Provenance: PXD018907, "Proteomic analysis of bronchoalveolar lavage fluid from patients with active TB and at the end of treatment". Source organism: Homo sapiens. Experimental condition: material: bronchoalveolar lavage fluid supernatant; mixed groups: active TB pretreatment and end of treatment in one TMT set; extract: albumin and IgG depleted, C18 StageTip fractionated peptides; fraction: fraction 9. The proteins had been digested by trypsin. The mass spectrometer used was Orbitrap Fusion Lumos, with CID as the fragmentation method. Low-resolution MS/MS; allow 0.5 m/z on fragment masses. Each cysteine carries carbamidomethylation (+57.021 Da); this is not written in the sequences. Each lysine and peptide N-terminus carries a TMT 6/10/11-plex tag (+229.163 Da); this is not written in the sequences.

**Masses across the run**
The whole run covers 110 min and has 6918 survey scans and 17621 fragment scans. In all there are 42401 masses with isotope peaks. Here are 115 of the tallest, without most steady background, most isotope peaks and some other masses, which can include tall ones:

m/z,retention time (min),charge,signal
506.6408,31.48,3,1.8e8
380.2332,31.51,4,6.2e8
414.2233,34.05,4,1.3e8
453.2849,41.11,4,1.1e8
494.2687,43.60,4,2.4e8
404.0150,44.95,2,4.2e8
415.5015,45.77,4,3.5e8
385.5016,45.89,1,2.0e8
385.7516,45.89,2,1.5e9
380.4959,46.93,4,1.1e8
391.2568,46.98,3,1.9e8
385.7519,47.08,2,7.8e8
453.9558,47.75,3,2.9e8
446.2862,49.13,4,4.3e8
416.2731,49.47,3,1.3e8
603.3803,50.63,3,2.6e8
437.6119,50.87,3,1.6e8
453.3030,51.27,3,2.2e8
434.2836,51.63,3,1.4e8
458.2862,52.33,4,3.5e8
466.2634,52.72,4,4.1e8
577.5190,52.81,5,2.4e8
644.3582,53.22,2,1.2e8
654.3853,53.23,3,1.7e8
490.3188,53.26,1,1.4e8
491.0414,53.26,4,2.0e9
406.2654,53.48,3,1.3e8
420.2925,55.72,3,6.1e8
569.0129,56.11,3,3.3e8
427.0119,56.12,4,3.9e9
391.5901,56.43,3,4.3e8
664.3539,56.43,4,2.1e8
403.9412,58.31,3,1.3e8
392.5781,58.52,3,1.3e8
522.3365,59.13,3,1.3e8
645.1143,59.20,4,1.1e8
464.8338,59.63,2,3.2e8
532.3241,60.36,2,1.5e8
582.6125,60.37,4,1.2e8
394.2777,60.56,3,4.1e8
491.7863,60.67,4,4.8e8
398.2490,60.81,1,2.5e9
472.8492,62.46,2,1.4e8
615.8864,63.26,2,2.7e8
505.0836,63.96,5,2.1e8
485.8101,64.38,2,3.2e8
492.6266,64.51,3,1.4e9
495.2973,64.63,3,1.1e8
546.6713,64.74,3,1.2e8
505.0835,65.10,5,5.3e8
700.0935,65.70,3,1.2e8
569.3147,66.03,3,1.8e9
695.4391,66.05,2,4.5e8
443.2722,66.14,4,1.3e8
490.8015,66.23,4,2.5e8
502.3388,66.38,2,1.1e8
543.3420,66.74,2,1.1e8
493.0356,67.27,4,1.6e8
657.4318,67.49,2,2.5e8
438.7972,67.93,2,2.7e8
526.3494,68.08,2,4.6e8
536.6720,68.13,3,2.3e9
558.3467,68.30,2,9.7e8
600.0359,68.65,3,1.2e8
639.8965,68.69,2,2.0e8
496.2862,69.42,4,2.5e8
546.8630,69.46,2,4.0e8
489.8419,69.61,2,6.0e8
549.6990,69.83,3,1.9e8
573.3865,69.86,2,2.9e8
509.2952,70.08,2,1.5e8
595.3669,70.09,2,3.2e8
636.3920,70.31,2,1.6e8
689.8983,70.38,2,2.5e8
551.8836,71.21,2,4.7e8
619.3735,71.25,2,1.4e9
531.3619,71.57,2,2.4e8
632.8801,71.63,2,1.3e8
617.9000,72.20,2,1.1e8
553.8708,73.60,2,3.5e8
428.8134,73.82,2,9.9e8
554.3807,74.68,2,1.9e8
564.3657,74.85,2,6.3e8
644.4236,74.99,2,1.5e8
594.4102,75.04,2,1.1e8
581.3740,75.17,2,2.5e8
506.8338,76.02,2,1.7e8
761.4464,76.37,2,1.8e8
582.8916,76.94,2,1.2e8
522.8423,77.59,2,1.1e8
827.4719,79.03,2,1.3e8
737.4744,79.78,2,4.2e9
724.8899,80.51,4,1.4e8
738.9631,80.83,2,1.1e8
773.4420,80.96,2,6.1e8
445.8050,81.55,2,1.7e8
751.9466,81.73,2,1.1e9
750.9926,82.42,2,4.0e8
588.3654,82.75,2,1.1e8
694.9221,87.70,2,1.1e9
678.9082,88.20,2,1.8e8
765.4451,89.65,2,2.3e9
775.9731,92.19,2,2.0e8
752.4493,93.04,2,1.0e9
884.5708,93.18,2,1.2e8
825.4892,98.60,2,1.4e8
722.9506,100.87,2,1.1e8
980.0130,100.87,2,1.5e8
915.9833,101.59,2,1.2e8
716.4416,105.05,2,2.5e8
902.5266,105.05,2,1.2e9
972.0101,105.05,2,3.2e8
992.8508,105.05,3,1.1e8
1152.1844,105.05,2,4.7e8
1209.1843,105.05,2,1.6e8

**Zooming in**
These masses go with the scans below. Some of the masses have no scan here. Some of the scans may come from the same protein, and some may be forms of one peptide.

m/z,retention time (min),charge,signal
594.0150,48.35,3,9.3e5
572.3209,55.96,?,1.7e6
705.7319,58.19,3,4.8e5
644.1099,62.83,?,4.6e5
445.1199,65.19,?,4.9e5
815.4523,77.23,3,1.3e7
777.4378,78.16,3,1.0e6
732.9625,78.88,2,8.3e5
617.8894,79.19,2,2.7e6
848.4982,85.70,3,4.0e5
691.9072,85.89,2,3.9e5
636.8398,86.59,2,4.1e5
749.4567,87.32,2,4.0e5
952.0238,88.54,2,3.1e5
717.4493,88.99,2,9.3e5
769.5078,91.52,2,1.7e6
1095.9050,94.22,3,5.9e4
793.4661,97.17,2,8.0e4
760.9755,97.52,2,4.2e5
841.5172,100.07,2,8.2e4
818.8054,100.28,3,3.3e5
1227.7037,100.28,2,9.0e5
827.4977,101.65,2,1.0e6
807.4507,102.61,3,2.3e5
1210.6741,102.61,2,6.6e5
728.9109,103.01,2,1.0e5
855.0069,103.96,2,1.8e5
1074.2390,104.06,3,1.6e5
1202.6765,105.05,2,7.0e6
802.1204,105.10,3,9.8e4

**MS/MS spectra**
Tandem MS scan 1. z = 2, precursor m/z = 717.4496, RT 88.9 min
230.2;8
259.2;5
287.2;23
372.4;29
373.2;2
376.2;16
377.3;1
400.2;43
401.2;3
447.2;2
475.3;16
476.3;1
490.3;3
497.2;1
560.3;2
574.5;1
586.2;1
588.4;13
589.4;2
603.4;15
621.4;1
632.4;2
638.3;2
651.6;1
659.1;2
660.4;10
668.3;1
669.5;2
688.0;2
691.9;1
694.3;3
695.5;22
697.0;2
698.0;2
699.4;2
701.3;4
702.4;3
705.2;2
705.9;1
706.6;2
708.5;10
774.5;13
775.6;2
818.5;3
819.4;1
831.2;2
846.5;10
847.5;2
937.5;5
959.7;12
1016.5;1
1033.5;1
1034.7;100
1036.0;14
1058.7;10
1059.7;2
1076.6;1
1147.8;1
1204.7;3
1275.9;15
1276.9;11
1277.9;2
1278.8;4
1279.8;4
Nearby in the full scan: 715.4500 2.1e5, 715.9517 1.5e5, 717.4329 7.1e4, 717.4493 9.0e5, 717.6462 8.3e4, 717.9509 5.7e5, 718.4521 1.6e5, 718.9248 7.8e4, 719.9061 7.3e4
Rank 1: GIPYWIVK (prob. 0.99)
Source protein: Pro-cathepsin H (CTSH, P09668)
Peak assignments:
259.2,a1
287.2,b1
372.4,a2
376.2,y1
377.3,y1 isotope
400.2,b2
401.2,b2 isotope
475.3,y2
476.3,y2 isotope
588.4,y3
589.4,y3 isotope
632.4,a4
660.4,b4
708.5,precursor-H2O 2+
774.5,y4
775.6,y4 isotope
818.5,a5
846.5,b5
847.5,b5 isotope
937.5,y5
959.7,b6
1034.7,y6
1058.7,b7
1059.7,b7 isotope

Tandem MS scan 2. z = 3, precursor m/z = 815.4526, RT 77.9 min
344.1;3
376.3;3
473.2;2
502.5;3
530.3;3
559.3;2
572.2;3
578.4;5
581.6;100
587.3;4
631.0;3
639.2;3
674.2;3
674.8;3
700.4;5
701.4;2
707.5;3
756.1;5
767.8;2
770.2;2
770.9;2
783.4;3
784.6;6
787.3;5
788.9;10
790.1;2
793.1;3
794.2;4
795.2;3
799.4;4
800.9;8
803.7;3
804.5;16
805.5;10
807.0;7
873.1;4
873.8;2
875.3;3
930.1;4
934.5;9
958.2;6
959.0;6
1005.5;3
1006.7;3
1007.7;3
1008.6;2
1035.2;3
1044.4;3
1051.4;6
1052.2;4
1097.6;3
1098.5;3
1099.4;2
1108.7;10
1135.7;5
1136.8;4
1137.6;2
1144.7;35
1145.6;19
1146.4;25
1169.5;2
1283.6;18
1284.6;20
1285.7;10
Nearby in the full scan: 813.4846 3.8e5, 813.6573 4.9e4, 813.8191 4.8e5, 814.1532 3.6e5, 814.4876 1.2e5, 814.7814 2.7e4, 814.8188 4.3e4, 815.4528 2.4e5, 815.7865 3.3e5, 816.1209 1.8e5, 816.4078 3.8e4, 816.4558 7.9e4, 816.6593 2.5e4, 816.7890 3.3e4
Rank 1: NWGLSFYADKPETTK (prob. 0.99)
Source protein: Alpha-1-acid glycoprotein 2 (ORM2, P19652)
Peak assignments:
344.1,b1
376.3,y1
530.3,b2
559.3,a3
578.4,y3
581.6,y6 2+
587.3,b3
700.4,b4
701.4,b4 isotope
707.5,y4
756.1,y9 2+
804.5,y5
805.5,y5 isotope
873.1,y11 2+
934.5,b6
958.2,y13 2+
1035.2,b14 2+
1097.6,b7
1144.7,y6-NH3
1145.6,y6-NH3 isotope
1283.6,b9

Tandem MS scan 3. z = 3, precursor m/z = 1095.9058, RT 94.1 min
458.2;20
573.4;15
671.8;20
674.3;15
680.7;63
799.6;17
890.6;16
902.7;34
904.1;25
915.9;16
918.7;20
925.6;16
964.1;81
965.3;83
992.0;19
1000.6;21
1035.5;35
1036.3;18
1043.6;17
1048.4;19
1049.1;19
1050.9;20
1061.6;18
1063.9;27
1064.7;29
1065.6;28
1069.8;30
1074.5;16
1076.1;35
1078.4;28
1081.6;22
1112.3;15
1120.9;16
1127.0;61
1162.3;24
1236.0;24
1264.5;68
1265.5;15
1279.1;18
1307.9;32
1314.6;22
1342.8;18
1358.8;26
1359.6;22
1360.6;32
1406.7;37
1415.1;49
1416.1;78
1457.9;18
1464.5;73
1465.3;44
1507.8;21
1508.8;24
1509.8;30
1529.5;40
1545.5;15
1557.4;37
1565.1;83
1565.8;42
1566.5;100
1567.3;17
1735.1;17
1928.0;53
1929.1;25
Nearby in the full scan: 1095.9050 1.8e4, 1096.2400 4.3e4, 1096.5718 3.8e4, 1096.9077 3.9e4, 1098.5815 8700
Rank 1: EVNTSGFAPARPPPQPGSTTFWAWSVLR (prob. 0.90)
Source protein: Immunoglobulin delta heavy chain (P0DOX3)
Peak assignments:
458.2,b2
680.7,b11 2+
915.9,y16 2+
964.1,y17 2+
1035.5,b8
1036.3,b8 isotope
1064.7,y8
1342.8,b11-NH3
1406.7,b24 2+
1415.1,y26 2+
1464.5,y27 2+
1507.8,y13
1508.8,y13 isotope

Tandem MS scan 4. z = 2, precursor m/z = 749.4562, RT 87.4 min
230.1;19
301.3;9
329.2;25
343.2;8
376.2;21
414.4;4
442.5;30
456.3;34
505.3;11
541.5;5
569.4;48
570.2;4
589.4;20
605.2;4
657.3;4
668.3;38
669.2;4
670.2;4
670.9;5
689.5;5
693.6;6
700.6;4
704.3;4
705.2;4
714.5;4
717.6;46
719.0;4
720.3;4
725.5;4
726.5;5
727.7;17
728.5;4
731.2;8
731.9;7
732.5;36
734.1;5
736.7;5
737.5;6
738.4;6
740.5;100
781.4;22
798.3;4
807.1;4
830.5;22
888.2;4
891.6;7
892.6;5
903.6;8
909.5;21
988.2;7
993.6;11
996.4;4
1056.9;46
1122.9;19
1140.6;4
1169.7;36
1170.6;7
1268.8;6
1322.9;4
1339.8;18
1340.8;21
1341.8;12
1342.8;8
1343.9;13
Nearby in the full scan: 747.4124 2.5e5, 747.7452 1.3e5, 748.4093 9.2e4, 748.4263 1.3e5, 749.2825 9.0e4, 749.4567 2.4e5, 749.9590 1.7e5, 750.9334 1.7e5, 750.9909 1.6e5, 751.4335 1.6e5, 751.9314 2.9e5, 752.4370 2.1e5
Rank 1: VIFQLYEK (prob. 0.99)
Source protein: Plastin-2 (LCP1, P13796)
Peak assignments:
301.3,a1
329.2,b1
376.2,y1
414.4,a2
442.5,b2
505.3,y2
589.4,b3
668.3,y3
669.2,y3 isotope
689.5,a4
717.6,b4
740.5,precursor-H2O 2+
781.4,y4
830.5,b5
891.6,y5-H2O
909.5,y5
993.6,b6
1169.7,y7
1170.6,y7 isotope

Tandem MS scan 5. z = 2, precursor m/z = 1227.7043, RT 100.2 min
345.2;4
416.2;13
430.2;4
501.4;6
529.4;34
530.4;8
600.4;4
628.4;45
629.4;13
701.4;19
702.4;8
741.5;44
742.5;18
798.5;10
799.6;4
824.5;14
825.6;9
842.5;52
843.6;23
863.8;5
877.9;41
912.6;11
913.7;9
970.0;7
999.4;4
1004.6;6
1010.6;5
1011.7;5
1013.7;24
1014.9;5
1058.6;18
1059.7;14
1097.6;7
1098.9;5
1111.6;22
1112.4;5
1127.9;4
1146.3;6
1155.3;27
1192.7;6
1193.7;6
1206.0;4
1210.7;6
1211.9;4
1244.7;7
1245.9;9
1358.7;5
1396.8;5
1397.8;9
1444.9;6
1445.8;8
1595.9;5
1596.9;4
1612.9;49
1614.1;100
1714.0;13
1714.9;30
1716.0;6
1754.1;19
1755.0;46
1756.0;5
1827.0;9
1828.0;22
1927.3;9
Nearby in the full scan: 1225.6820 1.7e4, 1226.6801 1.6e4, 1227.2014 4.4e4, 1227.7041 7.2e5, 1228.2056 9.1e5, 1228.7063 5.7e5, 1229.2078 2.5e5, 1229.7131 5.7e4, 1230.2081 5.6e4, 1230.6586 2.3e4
Rank 1: DALVLTPASLWKPSSPVSQ (prob. 0.99)
Source protein: BPI fold-containing family B member 1 (BPIFB1, Q8TDL5)
Peak assignments:
345.2,b1
416.2,b2
430.2,y4
501.4,a3
529.4,b3
530.4,b3 isotope
600.4,a4
628.4,b4
629.4,b4 isotope
701.4,y7
702.4,y7 isotope
741.5,b5
742.5,b5 isotope
824.5,b6-H2O
825.6,b6-H2O isotope
842.5,b6
843.6,b6 isotope
877.9,b12 2+
1010.6,b8
1058.6,y8
1059.7,y8 isotope
1097.6,b9
1192.7,b10-H2O
1193.7,b10-NH3
1210.7,b10
1211.9,b10 isotope
1244.7,y9
1396.8,b11
1444.9,y11
1595.9,y13-NH3
1596.9,y13-NH3 isotope
1612.9,y13
1714.0,y14
1754.1,b12
1827.0,y15

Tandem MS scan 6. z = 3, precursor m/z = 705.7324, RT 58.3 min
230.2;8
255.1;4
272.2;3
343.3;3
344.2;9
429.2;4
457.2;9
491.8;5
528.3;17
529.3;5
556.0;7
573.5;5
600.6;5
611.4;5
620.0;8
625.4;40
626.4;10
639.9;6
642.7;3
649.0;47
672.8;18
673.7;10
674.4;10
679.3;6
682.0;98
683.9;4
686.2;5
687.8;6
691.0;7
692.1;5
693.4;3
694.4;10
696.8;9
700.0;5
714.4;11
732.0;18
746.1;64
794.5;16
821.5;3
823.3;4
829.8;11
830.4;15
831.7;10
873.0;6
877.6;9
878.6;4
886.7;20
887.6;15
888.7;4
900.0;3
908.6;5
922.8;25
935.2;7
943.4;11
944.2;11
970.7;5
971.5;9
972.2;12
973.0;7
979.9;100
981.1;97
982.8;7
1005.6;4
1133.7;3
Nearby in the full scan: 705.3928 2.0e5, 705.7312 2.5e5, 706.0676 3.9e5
Rank 1: NLAWYQQKPGQAPR (prob. 0.99)
Source protein: Immunoglobulin kappa variable 3D-15 (IGKV3D-15, A0A087WSY6) (or a close relative)
Peak assignments:
272.2,y2
343.3,y3
344.2,b1
429.2,a2
457.2,b2
491.8,y7 2+
528.3,y5 or b3
556.0,y8 2+
620.0,y9 2+
625.4,y6
626.4,y6 isotope
714.4,b4
746.1,b8 2+
794.5,b9 2+ or y11 2+
830.4,y12 2+
877.6,b5 or y13-H2O 2+
886.7,y13 2+
922.8,b12 2+
971.5,b13 2+
1005.6,b6
1133.7,b7

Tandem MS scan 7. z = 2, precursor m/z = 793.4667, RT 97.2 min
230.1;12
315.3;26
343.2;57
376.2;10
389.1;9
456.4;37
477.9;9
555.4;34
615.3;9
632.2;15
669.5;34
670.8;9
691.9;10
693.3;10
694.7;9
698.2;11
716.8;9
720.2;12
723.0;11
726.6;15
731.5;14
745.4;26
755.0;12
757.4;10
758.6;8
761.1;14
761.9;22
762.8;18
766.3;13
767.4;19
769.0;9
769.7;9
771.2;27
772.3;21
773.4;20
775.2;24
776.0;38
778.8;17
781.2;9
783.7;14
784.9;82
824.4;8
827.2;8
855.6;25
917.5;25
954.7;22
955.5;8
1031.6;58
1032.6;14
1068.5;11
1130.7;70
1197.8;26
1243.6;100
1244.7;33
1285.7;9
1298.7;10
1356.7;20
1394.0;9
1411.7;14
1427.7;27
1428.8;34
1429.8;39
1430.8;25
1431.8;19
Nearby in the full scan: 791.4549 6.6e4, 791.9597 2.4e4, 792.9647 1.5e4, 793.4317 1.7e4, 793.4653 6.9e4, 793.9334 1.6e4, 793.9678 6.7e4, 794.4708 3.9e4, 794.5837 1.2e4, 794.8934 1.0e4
Rank 1: IIVNWVNETLR (prob. 0.99)
Source protein: Plastin-2 (LCP1, P13796)
Peak assignments:
315.3,a1
343.2,b1
389.1,y3
456.4,b2
555.4,b3
615.3,y5-NH3
632.2,y5
669.5,b4
731.5,y6
784.9,precursor-H2O 2+
855.6,b5
917.5,y7
954.7,b6
955.5,b6 isotope
1031.6,y8
1032.6,y8 isotope
1068.5,b7
1130.7,y9
1197.8,b8
1243.6,y10
1244.7,y10 isotope
1298.7,b9
1411.7,b10

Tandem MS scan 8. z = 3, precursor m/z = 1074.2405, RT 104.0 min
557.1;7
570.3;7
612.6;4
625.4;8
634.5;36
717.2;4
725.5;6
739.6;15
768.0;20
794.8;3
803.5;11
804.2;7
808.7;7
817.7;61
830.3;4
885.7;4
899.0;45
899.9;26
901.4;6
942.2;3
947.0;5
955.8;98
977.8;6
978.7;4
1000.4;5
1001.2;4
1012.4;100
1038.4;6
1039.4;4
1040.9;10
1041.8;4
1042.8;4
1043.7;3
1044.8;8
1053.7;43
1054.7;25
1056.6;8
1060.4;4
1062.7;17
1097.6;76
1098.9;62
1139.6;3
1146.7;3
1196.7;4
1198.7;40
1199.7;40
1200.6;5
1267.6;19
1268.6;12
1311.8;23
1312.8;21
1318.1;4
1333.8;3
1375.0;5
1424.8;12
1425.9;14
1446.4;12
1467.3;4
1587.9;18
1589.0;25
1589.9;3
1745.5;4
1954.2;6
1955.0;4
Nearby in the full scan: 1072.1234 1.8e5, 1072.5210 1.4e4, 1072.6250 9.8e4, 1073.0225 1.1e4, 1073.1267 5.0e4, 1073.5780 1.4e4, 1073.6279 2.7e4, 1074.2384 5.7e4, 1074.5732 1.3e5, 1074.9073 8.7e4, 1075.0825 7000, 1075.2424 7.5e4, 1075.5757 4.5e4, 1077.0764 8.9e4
Rank 1: TPECPSHTQPLGVYLLTPAVQDLWLR (prob. 0.99)
Source protein: Immunoglobulin delta heavy chain (P0DOX3) (or a close relative)
Peak assignments:
634.5,b9 2+
739.6,b11 2+
768.0,b12 2+
803.5,y21 3+
817.7,b13 2+
899.0,b14 2+
901.4,b6
955.8,b15 2+
977.8,y17 2+
1012.4,b16 2+
1038.4,b7
1039.4,b7 isotope
1053.7,b17-H2O 2+
1062.7,b17 2+
1097.6,y9
1139.6,b8
1146.7,b19 2+
1198.7,y10
1267.6,b9
1268.6,b9 isotope
1311.8,y11
1312.8,y11 isotope
1424.8,y12
1467.3,b24 2+
1587.9,y13
1954.2,y17
1955.0,y17 isotope

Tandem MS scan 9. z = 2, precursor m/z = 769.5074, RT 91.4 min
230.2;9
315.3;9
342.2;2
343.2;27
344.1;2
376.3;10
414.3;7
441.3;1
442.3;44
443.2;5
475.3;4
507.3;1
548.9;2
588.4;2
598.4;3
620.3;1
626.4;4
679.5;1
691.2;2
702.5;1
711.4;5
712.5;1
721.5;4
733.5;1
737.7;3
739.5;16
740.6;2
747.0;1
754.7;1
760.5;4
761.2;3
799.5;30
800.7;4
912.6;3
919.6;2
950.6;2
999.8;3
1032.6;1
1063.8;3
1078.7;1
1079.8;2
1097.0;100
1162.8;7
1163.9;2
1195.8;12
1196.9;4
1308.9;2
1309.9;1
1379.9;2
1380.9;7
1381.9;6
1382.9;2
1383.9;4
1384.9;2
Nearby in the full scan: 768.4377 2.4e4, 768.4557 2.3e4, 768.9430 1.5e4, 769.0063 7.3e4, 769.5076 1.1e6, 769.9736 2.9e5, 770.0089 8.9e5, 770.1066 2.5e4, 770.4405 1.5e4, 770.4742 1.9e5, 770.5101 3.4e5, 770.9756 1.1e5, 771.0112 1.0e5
Rank 1: LVPSLPNLVK (prob. 0.99)
Source protein: BPI fold-containing family B member 1 (BPIFB1, Q8TDL5)
Peak assignments:
315.3,a1
343.2,b1
376.3,y1
414.3,a2
442.3,b2
443.2,b2 isotope
475.3,y2
588.4,y3
626.4,b4
702.5,y4
711.4,a5
721.5,b5-H2O
739.5,b5
740.6,b5 isotope
760.5,precursor-H2O 2+
799.5,y5
800.7,y5 isotope
912.6,y6
950.6,b7
1063.8,b8
1162.8,b9
1163.9,b9 isotope
1195.8,y9
1196.9,y9 isotope

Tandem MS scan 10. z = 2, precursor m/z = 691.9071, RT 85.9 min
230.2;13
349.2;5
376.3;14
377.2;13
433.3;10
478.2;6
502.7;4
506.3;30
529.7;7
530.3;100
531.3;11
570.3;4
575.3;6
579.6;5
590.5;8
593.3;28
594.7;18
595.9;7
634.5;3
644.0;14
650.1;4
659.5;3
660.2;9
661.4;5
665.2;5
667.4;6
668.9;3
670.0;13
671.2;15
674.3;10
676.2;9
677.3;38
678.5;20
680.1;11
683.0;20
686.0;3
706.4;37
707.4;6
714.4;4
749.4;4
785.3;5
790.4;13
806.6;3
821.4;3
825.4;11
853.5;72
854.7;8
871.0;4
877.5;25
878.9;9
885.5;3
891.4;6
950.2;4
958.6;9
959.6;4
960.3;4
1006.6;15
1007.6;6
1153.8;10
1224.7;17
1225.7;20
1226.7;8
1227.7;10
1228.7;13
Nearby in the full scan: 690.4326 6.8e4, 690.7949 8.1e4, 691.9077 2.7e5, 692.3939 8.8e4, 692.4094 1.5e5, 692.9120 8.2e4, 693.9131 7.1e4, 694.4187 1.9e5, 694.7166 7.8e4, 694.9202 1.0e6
Rank 1: FESLFPGK (prob. 0.99)
Source protein: Protein flightless-1 homolog (FLII, Q13045)
Peak assignments:
349.2,a1
376.3,y1
377.2,b1
433.3,y2
478.2,a2
506.3,b2
530.3,y3
531.3,y3 isotope
575.3,b3-H2O
593.3,b3
677.3,y4
678.5,y4 isotope
683.0,precursor-H2O 2+
706.4,b4
707.4,b4 isotope
790.4,y5
825.4,a5
853.5,b5
854.7,b5 isotope
877.5,y6
1006.6,y7

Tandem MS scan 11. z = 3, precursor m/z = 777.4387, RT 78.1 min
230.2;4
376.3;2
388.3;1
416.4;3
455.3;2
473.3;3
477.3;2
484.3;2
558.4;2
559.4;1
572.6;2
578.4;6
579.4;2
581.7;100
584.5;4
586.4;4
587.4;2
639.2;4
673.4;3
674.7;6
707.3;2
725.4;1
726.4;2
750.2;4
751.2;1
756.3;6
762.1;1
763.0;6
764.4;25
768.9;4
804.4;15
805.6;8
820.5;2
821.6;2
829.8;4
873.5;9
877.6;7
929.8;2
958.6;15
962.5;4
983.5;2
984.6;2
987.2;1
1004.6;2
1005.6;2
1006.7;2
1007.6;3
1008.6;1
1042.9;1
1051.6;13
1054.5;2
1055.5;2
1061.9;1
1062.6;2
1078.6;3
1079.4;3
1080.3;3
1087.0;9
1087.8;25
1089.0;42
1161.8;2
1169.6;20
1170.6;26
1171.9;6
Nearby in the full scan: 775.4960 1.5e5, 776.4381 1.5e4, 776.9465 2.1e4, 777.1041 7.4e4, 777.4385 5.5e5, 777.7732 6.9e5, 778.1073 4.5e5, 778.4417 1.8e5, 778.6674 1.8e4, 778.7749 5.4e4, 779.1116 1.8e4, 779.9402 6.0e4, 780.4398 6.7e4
Against scan 2, the neutral mass is about 114.04 Da lighter. Shared peaks include scan 2's y1, y3, y5 and y6 2+. Shifted by that mass: that scan's b2 to 416.4 (b1 here), b3 to 473.3 (b2 here), b4 to 586.4 (b3 here), b6 to 820.5 (b5 here), b7 to 983.5 (b6 here).
Rank 1: WGLSFYADKPETTK (prob. 0.99)
Source protein: Alpha-1-acid glycoprotein 2 (ORM2, P19652)
Peak assignments:
376.3,y1
416.4,b1
473.3,b2
578.4,y3
579.4,y3 isotope
581.7,y6 2+
586.4,b3
587.4,b3 isotope
673.4,b4
674.7,y8 2+
764.4,b9 2+
804.4,y5
805.6,y5 isotope
820.5,b5
829.8,y10 2+
929.8,y12 2+
983.5,b6
1054.5,b7
1055.5,b7 isotope
1169.6,b8

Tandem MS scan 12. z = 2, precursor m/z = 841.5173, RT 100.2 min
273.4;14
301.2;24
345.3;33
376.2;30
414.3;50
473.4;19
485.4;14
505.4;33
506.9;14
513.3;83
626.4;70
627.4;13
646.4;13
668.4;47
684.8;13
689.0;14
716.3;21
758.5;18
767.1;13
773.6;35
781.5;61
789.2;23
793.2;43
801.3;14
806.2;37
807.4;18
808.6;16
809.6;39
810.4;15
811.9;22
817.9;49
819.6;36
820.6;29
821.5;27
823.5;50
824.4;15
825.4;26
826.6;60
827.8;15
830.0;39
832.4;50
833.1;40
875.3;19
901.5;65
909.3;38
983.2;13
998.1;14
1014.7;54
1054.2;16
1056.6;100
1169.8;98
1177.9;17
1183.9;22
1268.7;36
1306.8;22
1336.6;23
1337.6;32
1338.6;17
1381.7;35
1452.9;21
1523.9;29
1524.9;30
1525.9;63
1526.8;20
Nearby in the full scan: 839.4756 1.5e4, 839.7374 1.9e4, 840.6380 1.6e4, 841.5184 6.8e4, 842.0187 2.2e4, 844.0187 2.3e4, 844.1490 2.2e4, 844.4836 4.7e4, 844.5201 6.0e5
Compared with scan 4, the neutral mass is about 184.12 Da heavier. Shared peaks include that scan's y1, y2, y3, y4, y5 and y7. Moved by the same mass: that scan's b1 to 513.3 (b3 here), b2 to 626.4 (b4 here), b3 to 773.6 (b5 here), b4 to 901.5 (b6 here), b5 to 1014.7 (b7 here).
Rank 1: ALVIFQLYEK (prob. 0.99)
Source protein: Plastin-2 (LCP1, P13796)
Peak assignments:
273.4,a1
301.2,b1
376.2,y1
414.3,b2
485.4,a3
505.4,y2
513.3,b3
626.4,b4
627.4,b4 isotope
668.4,y3
773.6,b5
781.5,y4
832.4,precursor-H2O 2+
901.5,b6
909.3,y5
1014.7,b7
1056.6,y6
1169.8,y7
1177.9,b8
1268.7,y8
1306.8,b9
1381.7,y9

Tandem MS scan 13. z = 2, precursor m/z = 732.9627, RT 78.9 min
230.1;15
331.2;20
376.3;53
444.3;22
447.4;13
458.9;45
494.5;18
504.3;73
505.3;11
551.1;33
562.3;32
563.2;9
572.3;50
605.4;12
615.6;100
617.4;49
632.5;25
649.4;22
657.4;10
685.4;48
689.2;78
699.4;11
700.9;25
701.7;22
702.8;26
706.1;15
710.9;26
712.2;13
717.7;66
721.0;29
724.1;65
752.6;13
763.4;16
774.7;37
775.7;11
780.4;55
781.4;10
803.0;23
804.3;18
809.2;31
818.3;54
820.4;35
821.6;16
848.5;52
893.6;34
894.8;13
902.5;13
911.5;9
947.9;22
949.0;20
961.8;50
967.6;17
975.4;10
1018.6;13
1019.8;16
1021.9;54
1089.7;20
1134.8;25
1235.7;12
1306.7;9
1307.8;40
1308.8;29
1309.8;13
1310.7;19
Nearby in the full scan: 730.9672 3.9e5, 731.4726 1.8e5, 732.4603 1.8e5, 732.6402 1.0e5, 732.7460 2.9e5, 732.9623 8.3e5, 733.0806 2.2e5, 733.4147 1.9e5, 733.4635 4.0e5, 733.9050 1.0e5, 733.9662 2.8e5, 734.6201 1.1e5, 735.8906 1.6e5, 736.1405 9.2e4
Rank 1: TIQLYLGAK (prob. 0.99)
Source protein: BPI fold-containing family B member 1 (BPIFB1, Q8TDL5)
Peak assignments:
331.2,b1
376.3,y1
444.3,b2
447.4,y2 or y6 2+
504.3,y3
505.3,y3 isotope
572.3,b3
617.4,y4
657.4,a4
685.4,b4
724.1,precursor-H2O 2+
780.4,y5
781.4,y5 isotope
848.5,b5
893.6,y6
894.8,y6 isotope
1018.6,b7
1089.7,b8
1134.8,y8

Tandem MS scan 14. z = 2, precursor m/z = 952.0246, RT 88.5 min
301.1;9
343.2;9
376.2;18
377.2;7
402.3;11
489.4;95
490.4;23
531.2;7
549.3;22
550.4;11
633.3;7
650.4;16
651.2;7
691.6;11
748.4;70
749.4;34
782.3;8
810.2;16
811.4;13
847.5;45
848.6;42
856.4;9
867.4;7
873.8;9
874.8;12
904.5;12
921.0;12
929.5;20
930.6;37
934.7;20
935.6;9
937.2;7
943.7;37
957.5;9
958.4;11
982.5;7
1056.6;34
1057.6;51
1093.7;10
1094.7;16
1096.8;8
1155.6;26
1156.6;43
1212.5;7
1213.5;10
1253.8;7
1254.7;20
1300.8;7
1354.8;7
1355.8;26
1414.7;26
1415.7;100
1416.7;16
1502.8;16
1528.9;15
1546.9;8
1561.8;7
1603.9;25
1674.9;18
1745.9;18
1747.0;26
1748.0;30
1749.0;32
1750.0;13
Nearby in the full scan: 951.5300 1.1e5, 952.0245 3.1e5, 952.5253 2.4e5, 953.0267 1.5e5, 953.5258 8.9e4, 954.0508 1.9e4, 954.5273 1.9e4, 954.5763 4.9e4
Rank 1: ATFTCFVVGSDLK (prob. 0.99)
Source protein: Immunoglobulin delta heavy chain (P0DOX3) (or a close relative)
Peak assignments:
301.1,b1
376.2,y1
402.3,b2
489.4,y2
490.4,y2 isotope
531.2,b3-H2O
549.3,b3
633.3,b4-NH3
650.4,b4
651.2,b4 isotope
691.6,y4
748.4,y5
749.4,y5 isotope
782.3,a5
847.5,y6
929.5,a6 or y7-NH3
957.5,b6
1056.6,b7
1093.7,y8
1155.6,b8
1212.5,b9
1253.8,y9
1354.8,y10
1414.7,b11

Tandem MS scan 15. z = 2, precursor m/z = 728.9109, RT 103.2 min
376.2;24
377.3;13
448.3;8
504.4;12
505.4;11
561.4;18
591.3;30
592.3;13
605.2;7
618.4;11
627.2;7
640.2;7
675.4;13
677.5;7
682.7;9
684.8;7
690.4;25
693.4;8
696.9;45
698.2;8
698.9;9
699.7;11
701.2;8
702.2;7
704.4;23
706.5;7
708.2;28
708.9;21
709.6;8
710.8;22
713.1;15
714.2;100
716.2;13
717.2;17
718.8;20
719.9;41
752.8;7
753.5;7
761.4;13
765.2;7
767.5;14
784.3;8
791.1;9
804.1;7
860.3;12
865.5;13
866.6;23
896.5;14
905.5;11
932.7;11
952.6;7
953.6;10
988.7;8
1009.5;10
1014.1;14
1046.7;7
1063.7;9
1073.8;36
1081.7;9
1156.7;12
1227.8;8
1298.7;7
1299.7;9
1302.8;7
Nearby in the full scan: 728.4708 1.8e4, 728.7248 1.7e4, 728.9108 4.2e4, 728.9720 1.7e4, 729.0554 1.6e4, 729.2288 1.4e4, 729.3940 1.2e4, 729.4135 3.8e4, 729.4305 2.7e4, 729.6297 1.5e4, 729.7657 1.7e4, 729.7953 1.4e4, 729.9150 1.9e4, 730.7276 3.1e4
Rank 1: AFLEAVQFFR (prob. 0.90)
Source protein: Protein Niban 1 (NIBAN1, Q9BZQ8)
Peak assignments:
448.3,b2
561.4,b3
690.4,b4
719.9,precursor-H2O 2+
761.4,b5
767.5,y6
896.5,y7
988.7,b7
1009.5,y8
1156.7,y9

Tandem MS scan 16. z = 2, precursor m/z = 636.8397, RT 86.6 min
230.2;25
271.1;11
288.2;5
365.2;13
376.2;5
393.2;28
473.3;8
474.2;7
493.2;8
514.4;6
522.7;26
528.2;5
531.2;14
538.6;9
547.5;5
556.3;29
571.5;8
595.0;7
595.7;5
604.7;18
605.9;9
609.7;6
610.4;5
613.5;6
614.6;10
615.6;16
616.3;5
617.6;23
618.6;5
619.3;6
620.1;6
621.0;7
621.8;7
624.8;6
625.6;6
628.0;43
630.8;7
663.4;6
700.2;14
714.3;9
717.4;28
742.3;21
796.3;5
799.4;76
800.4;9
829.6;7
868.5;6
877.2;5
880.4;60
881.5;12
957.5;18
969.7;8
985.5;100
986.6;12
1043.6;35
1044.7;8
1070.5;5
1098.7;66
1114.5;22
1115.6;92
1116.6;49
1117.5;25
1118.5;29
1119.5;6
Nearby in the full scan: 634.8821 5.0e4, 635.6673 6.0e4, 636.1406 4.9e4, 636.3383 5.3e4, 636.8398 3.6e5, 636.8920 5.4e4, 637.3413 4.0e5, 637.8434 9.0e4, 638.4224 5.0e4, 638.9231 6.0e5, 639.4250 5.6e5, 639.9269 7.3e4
Rank 1: YYWGWIR (prob. 0.99)
Source protein: Immunoglobulin delta heavy chain (P0DOX3) (or a close relative)
Peak assignments:
271.1,y2-NH3
288.2,y2
365.2,a1
393.2,b1
474.2,y3
528.2,a2
531.2,y4
556.3,b2
628.0,precursor-H2O 2+
714.3,a3
717.4,y5
742.3,b3
799.4,b4
800.4,b4 isotope
880.4,y6
881.5,y6 isotope
957.5,a5
985.5,b5
986.6,b5 isotope
1070.5,a6
1098.7,b6

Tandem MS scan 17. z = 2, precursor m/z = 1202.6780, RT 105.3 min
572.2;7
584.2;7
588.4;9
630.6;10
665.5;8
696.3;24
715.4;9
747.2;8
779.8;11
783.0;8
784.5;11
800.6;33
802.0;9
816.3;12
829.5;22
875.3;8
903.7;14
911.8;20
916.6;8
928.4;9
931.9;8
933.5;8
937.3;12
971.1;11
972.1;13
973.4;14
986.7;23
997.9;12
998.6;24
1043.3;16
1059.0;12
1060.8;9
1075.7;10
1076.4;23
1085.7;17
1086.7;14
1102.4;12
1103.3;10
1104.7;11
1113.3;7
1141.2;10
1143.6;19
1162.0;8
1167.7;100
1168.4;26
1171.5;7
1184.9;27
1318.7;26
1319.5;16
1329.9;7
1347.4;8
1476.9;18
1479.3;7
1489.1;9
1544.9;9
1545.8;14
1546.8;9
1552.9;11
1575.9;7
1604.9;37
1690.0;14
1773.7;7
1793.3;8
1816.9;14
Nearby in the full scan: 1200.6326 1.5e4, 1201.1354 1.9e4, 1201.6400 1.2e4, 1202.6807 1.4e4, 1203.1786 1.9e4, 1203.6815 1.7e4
Rank 1: IQLMNSGIGWFQPDVLK (prob. 0.99)
Source protein: BPI fold-containing family B member 1 (BPIFB1, Q8TDL5)
Peak assignments:
588.4,y3
715.4,b4
800.6,y5
829.5,b5
916.6,b6
1075.7,y7
1086.7,b8
1143.6,b9
1318.7,y9
1319.5,y9 isotope
1329.9,b10
1476.9,b11
1575.9,y12
1604.9,b12
1690.0,y13
1816.9,b14

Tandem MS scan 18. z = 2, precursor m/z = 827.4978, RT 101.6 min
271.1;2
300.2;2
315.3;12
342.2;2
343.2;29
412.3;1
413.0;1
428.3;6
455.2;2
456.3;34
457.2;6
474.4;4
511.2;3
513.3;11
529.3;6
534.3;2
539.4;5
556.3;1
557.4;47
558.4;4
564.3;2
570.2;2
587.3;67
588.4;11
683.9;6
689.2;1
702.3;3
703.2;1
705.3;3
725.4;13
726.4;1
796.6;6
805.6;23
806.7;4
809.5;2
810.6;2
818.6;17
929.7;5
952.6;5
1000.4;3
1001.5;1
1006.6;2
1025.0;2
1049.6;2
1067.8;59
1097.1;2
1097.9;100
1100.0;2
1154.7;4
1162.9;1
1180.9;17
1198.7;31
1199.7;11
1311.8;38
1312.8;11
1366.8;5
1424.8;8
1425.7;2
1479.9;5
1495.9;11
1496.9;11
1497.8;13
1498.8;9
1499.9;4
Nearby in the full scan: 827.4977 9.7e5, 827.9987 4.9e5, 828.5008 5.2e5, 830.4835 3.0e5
Rank 1: LLTPAVQDLWLR (prob. 0.99)
Source protein: Immunoglobulin delta heavy chain (P0DOX3) (or a close relative)
Peak assignments:
315.3,a1
343.2,b1
428.3,a2
456.3,b2
474.4,y3
529.3,a3
539.4,b3-H2O
557.4,b3
558.4,b3 isotope
587.3,y4
588.4,y4 isotope
702.3,y5
703.2,y5 isotope
725.4,b5
726.4,b5 isotope
796.6,a6
818.6,precursor-H2O 2+
952.6,b7
1000.4,y8
1001.5,y8 isotope
1049.6,b8-H2O
1198.7,y10
1199.7,y10 isotope
1311.8,y11
1312.8,y11 isotope
1366.8,b10
1479.9,b11

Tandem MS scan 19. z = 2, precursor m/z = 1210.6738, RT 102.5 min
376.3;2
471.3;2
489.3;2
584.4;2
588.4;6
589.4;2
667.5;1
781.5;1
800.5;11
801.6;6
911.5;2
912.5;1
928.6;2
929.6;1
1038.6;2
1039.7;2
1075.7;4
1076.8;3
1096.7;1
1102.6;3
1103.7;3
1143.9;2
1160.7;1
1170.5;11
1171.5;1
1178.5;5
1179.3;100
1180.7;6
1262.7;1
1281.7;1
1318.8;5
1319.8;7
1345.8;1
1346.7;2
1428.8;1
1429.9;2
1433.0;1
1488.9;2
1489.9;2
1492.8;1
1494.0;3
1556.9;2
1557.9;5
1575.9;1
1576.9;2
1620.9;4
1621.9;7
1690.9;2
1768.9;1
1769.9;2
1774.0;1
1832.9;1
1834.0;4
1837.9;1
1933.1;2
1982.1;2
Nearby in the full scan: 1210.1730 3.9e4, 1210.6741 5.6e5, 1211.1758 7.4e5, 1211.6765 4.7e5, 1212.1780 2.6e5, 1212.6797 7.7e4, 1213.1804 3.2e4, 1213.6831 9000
Relative to scan 17, this peptide measures about 15.99 Da heavier. The peaks in common include that scan's y3, y5, y7 and y9. Shifted by that mass: scan 17's b8 to 1102.6, b11 to 1492.8, b12 to 1620.9, b14 to 1832.9.
Rank 1: IQLM(ox)NSGIGWFQPDVLK (prob. 0.99)
Source protein: BPI fold-containing family B member 1 (BPIFB1, Q8TDL5)
Peak assignments:
376.3,y1
489.3,y2
584.4,b3
588.4,y3
589.4,y3 isotope
800.5,y5
801.6,y5 isotope
911.5,y6-NH3
912.5,y6-NH3 isotope
928.6,y6
929.6,y6 isotope
1039.7,y16 2+
1075.7,y7
1076.8,y7 isotope
1102.6,b8
1103.7,b8 isotope
1318.8,y9
1492.8,b11
1557.9,y12-H2O
1620.9,b12
1832.9,b14

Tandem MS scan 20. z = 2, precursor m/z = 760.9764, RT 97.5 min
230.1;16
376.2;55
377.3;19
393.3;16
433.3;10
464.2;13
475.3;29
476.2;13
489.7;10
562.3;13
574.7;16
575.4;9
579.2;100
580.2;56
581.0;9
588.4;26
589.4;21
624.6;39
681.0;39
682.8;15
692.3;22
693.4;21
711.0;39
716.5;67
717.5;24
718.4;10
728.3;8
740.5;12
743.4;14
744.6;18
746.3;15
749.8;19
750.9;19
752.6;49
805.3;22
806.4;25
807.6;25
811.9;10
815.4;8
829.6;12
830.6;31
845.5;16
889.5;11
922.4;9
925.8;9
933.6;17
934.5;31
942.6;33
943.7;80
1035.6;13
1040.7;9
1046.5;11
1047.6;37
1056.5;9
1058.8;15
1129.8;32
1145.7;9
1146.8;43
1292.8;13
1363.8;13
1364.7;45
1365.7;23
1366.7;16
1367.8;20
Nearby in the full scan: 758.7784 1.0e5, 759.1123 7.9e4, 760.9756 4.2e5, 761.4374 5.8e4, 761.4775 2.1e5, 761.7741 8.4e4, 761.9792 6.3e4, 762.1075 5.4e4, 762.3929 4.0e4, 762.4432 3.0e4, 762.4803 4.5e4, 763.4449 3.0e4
Rank 1: YADLLQLVK (prob. 0.99)
Source protein: BPI fold-containing family B member 1 (BPIFB1, Q8TDL5)
Peak assignments:
376.2,y1
377.3,y1 isotope
393.3,b1
464.2,b2
475.3,y2
579.2,b3
588.4,y3
692.3,b4
716.5,y4
717.5,y4 isotope
805.3,b5
829.6,y5
933.6,b6
942.6,y6
1046.5,b7
1145.7,b8

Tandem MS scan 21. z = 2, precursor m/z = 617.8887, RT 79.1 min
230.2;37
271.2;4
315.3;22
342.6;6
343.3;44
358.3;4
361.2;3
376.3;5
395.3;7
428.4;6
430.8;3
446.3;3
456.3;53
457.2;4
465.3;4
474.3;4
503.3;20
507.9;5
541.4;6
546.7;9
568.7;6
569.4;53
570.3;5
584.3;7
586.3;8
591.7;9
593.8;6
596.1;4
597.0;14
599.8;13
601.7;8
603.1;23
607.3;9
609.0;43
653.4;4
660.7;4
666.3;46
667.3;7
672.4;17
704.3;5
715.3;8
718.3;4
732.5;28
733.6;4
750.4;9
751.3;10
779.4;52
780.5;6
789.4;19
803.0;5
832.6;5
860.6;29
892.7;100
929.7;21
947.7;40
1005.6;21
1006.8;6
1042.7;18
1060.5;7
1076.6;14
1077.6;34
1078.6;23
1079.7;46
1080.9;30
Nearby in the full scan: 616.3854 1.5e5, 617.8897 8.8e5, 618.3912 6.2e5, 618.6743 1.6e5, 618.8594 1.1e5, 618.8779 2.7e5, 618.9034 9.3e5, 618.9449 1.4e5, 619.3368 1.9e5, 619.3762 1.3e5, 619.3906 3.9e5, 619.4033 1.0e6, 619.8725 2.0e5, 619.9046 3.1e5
Rank 1: LLIYGASIR (prob. 0.99)
Source protein: Immunoglobulin kappa variable 3D-15 (IGKV3D-15, A0A087WSY6)
Peak assignments:
271.2,y2-NH3
315.3,a1
343.3,b1
358.3,y3-NH3
446.3,y4
456.3,b2
457.2,b2 isotope
503.3,y5
541.4,a3
569.4,b3
570.3,b3 isotope
609.0,precursor-H2O 2+
666.3,y6
667.3,y6 isotope
732.5,b4
733.6,b4 isotope
779.4,y7
780.5,y7 isotope
789.4,b5
832.6,a6
860.6,b6
892.7,y8
947.7,b7
1042.7,b8-H2O
1060.5,b8

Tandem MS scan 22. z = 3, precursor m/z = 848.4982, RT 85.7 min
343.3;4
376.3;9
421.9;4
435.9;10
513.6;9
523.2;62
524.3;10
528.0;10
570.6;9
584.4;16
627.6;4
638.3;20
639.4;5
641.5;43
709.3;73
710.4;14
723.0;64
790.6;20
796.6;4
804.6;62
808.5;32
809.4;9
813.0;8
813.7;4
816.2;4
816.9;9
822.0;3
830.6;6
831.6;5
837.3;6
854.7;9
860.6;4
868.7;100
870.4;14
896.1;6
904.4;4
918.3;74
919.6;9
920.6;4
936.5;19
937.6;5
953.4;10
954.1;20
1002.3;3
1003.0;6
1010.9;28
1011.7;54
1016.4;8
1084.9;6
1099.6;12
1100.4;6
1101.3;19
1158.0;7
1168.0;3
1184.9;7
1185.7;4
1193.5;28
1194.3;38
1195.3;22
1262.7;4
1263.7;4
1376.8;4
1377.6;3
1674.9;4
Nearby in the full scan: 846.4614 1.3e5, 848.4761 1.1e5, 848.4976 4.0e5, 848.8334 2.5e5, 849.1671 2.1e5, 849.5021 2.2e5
Rank 1: LGIKPSINYYQVADFK (prob. 0.99)
Source protein: Ribonuclease T2 (RNASET2, O00584)
Peak assignments:
343.3,b1
376.3,y1
435.9,b4 2+
523.2,y2
524.3,y2 isotope
528.0,b6 2+
584.4,b7 2+
638.3,y3
639.4,y3 isotope
641.5,b8 2+
709.3,y4
710.4,y4 isotope
723.0,b9 2+
804.6,b10 2+
808.5,y5
809.4,y5 isotope
868.7,b11 2+
918.3,b12 2+
936.5,y6
937.6,y6 isotope
953.4,b13 2+
1010.9,b14 2+
1084.9,b15 2+
1099.6,y7
1101.3,y15 2+
1262.7,y8
1263.7,y8 isotope
1376.8,y9
1377.6,y9 isotope

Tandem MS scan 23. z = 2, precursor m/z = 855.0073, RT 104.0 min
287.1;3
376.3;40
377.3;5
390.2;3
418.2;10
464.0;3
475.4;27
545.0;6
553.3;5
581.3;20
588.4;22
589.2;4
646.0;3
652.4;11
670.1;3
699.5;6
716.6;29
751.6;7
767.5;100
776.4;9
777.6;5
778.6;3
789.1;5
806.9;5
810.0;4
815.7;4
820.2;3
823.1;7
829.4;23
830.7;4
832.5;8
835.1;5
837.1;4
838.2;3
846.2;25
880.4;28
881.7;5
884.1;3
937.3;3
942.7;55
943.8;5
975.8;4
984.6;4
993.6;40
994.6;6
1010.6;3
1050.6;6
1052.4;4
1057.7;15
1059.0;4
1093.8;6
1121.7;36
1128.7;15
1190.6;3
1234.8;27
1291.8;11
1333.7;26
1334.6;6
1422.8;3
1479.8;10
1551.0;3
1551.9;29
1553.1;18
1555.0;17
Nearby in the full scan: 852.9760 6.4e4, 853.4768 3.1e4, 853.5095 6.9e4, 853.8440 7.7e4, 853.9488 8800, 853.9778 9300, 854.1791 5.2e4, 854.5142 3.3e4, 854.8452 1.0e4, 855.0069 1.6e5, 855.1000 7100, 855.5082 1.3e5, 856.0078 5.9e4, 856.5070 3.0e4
Against scan 20, this peptide measures about 188.06 Da heavier. The peaks in common include that scan's y1, y2, y3, y4, y5 and y6. Shifted by that mass: scan 20's b1 to 581.3 (b3 here), b2 to 652.4 (b4 here), b3 to 767.5 (b5 here), b4 to 880.4 (b6 here), b5 to 993.6 (b7 here).
Rank 1: GMYADLLQLVK (prob. 0.99)
Source protein: BPI fold-containing family B member 1 (BPIFB1, Q8TDL5)
Peak assignments:
287.1,b1
376.3,y1
377.3,y1 isotope
390.2,a2
418.2,b2
475.4,y2
553.3,a3
581.3,b3
588.4,y3
589.2,y3 isotope
652.4,b4
699.5,y4-NH3
716.6,y4
767.5,b5
829.4,y5
846.2,precursor-H2O 2+
880.4,b6
942.7,y6
943.8,y6 isotope
993.6,b7
994.6,b7 isotope
1057.7,y7
1121.7,b8
1128.7,y8
1234.8,b9
1291.8,y9
1333.7,b10
1334.6,b10 isotope
1422.8,y10

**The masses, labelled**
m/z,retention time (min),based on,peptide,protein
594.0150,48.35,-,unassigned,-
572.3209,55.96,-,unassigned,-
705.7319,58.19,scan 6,NLAWYQQKPGQAPR,IGKV3D-15 (or a close relative)
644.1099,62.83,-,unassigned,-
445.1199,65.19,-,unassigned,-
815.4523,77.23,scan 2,NWGLSFYADKPETTK,ORM2
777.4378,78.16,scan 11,WGLSFYADKPETTK,ORM2
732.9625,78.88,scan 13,TIQLYLGAK,BPIFB1
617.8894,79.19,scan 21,LLIYGASIR,IGKV3D-15
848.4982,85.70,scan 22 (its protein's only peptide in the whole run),LGIKPSINYYQVADFK,RNASET2 (rests on one peptide)
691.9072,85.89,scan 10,FESLFPGK,FLII
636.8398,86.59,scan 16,YYWGWIR,Immunoglobulin delta heavy chain (P0DOX3) (or a close relative)
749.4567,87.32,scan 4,VIFQLYEK,LCP1
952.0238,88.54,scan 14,ATFTCFVVGSDLK,Immunoglobulin delta heavy chain (P0DOX3) (or a close relative)
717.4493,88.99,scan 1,GIPYWIVK,CTSH
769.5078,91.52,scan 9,LVPSLPNLVK,BPIFB1
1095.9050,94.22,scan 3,EVNTSGFAPARPPPQPGSTTFWAWSVLR,Immunoglobulin delta heavy chain (P0DOX3)
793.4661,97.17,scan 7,IIVNWVNETLR,LCP1
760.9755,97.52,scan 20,YADLLQLVK,BPIFB1
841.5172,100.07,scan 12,ALVIFQLYEK,LCP1
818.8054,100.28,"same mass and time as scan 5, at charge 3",DALVLTPASLWKPSSPVSQ,BPIFB1
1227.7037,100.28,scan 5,DALVLTPASLWKPSSPVSQ,BPIFB1
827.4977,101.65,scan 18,LLTPAVQDLWLR,Immunoglobulin delta heavy chain (P0DOX3) (or a close relative)
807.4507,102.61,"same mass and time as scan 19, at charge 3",IQLM(ox)NSGIGWFQPDVLK,BPIFB1
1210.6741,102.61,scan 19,IQLM(ox)NSGIGWFQPDVLK,BPIFB1
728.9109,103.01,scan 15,AFLEAVQFFR,NIBAN1
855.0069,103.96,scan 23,GMYADLLQLVK,BPIFB1
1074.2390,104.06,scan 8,TPECPSHTQPLGVYLLTPAVQDLWLR,Immunoglobulin delta heavy chain (P0DOX3) (or a close relative)
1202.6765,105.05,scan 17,IQLMNSGIGWFQPDVLK,BPIFB1
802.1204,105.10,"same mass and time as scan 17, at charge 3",IQLMNSGIGWFQPDVLK,BPIFB1

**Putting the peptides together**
- Scans 2 and 11: 2 peptides of Alpha-1-acid glycoprotein 2 (ORM2, P19652). These scans cover residues 139-153 of its 201 residues.
- Scans 3, 8, 14, 16 and 18: 5 peptides of Immunoglobulin delta heavy chain (P0DOX3). These scans cover residues 34-40, 287-312, 315-327 and 443-470 of its 512 residues. 4 of the peptides could also come from a close relative.
- Scans 4, 7 and 12: 3 peptides of Plastin-2 (LCP1, P13796). These scans cover residues 423-432 and 520-530 of its 627 residues.
- Scans 5, 9, 13, 17, 19, 20 and 23: 6 peptides of BPI fold-containing family B member 1 (BPIFB1, Q8TDL5). These scans cover residues 188-197, 210-220, 243-251, 407-423 and 466-484 of its 484 residues.
- Scans 6 and 21: 2 peptides of Immunoglobulin kappa variable 3D-15 (IGKV3D-15, A0A087WSY6). These scans cover residues 52-74 of its 115 residues. 1 of the peptides could also come from a close relative.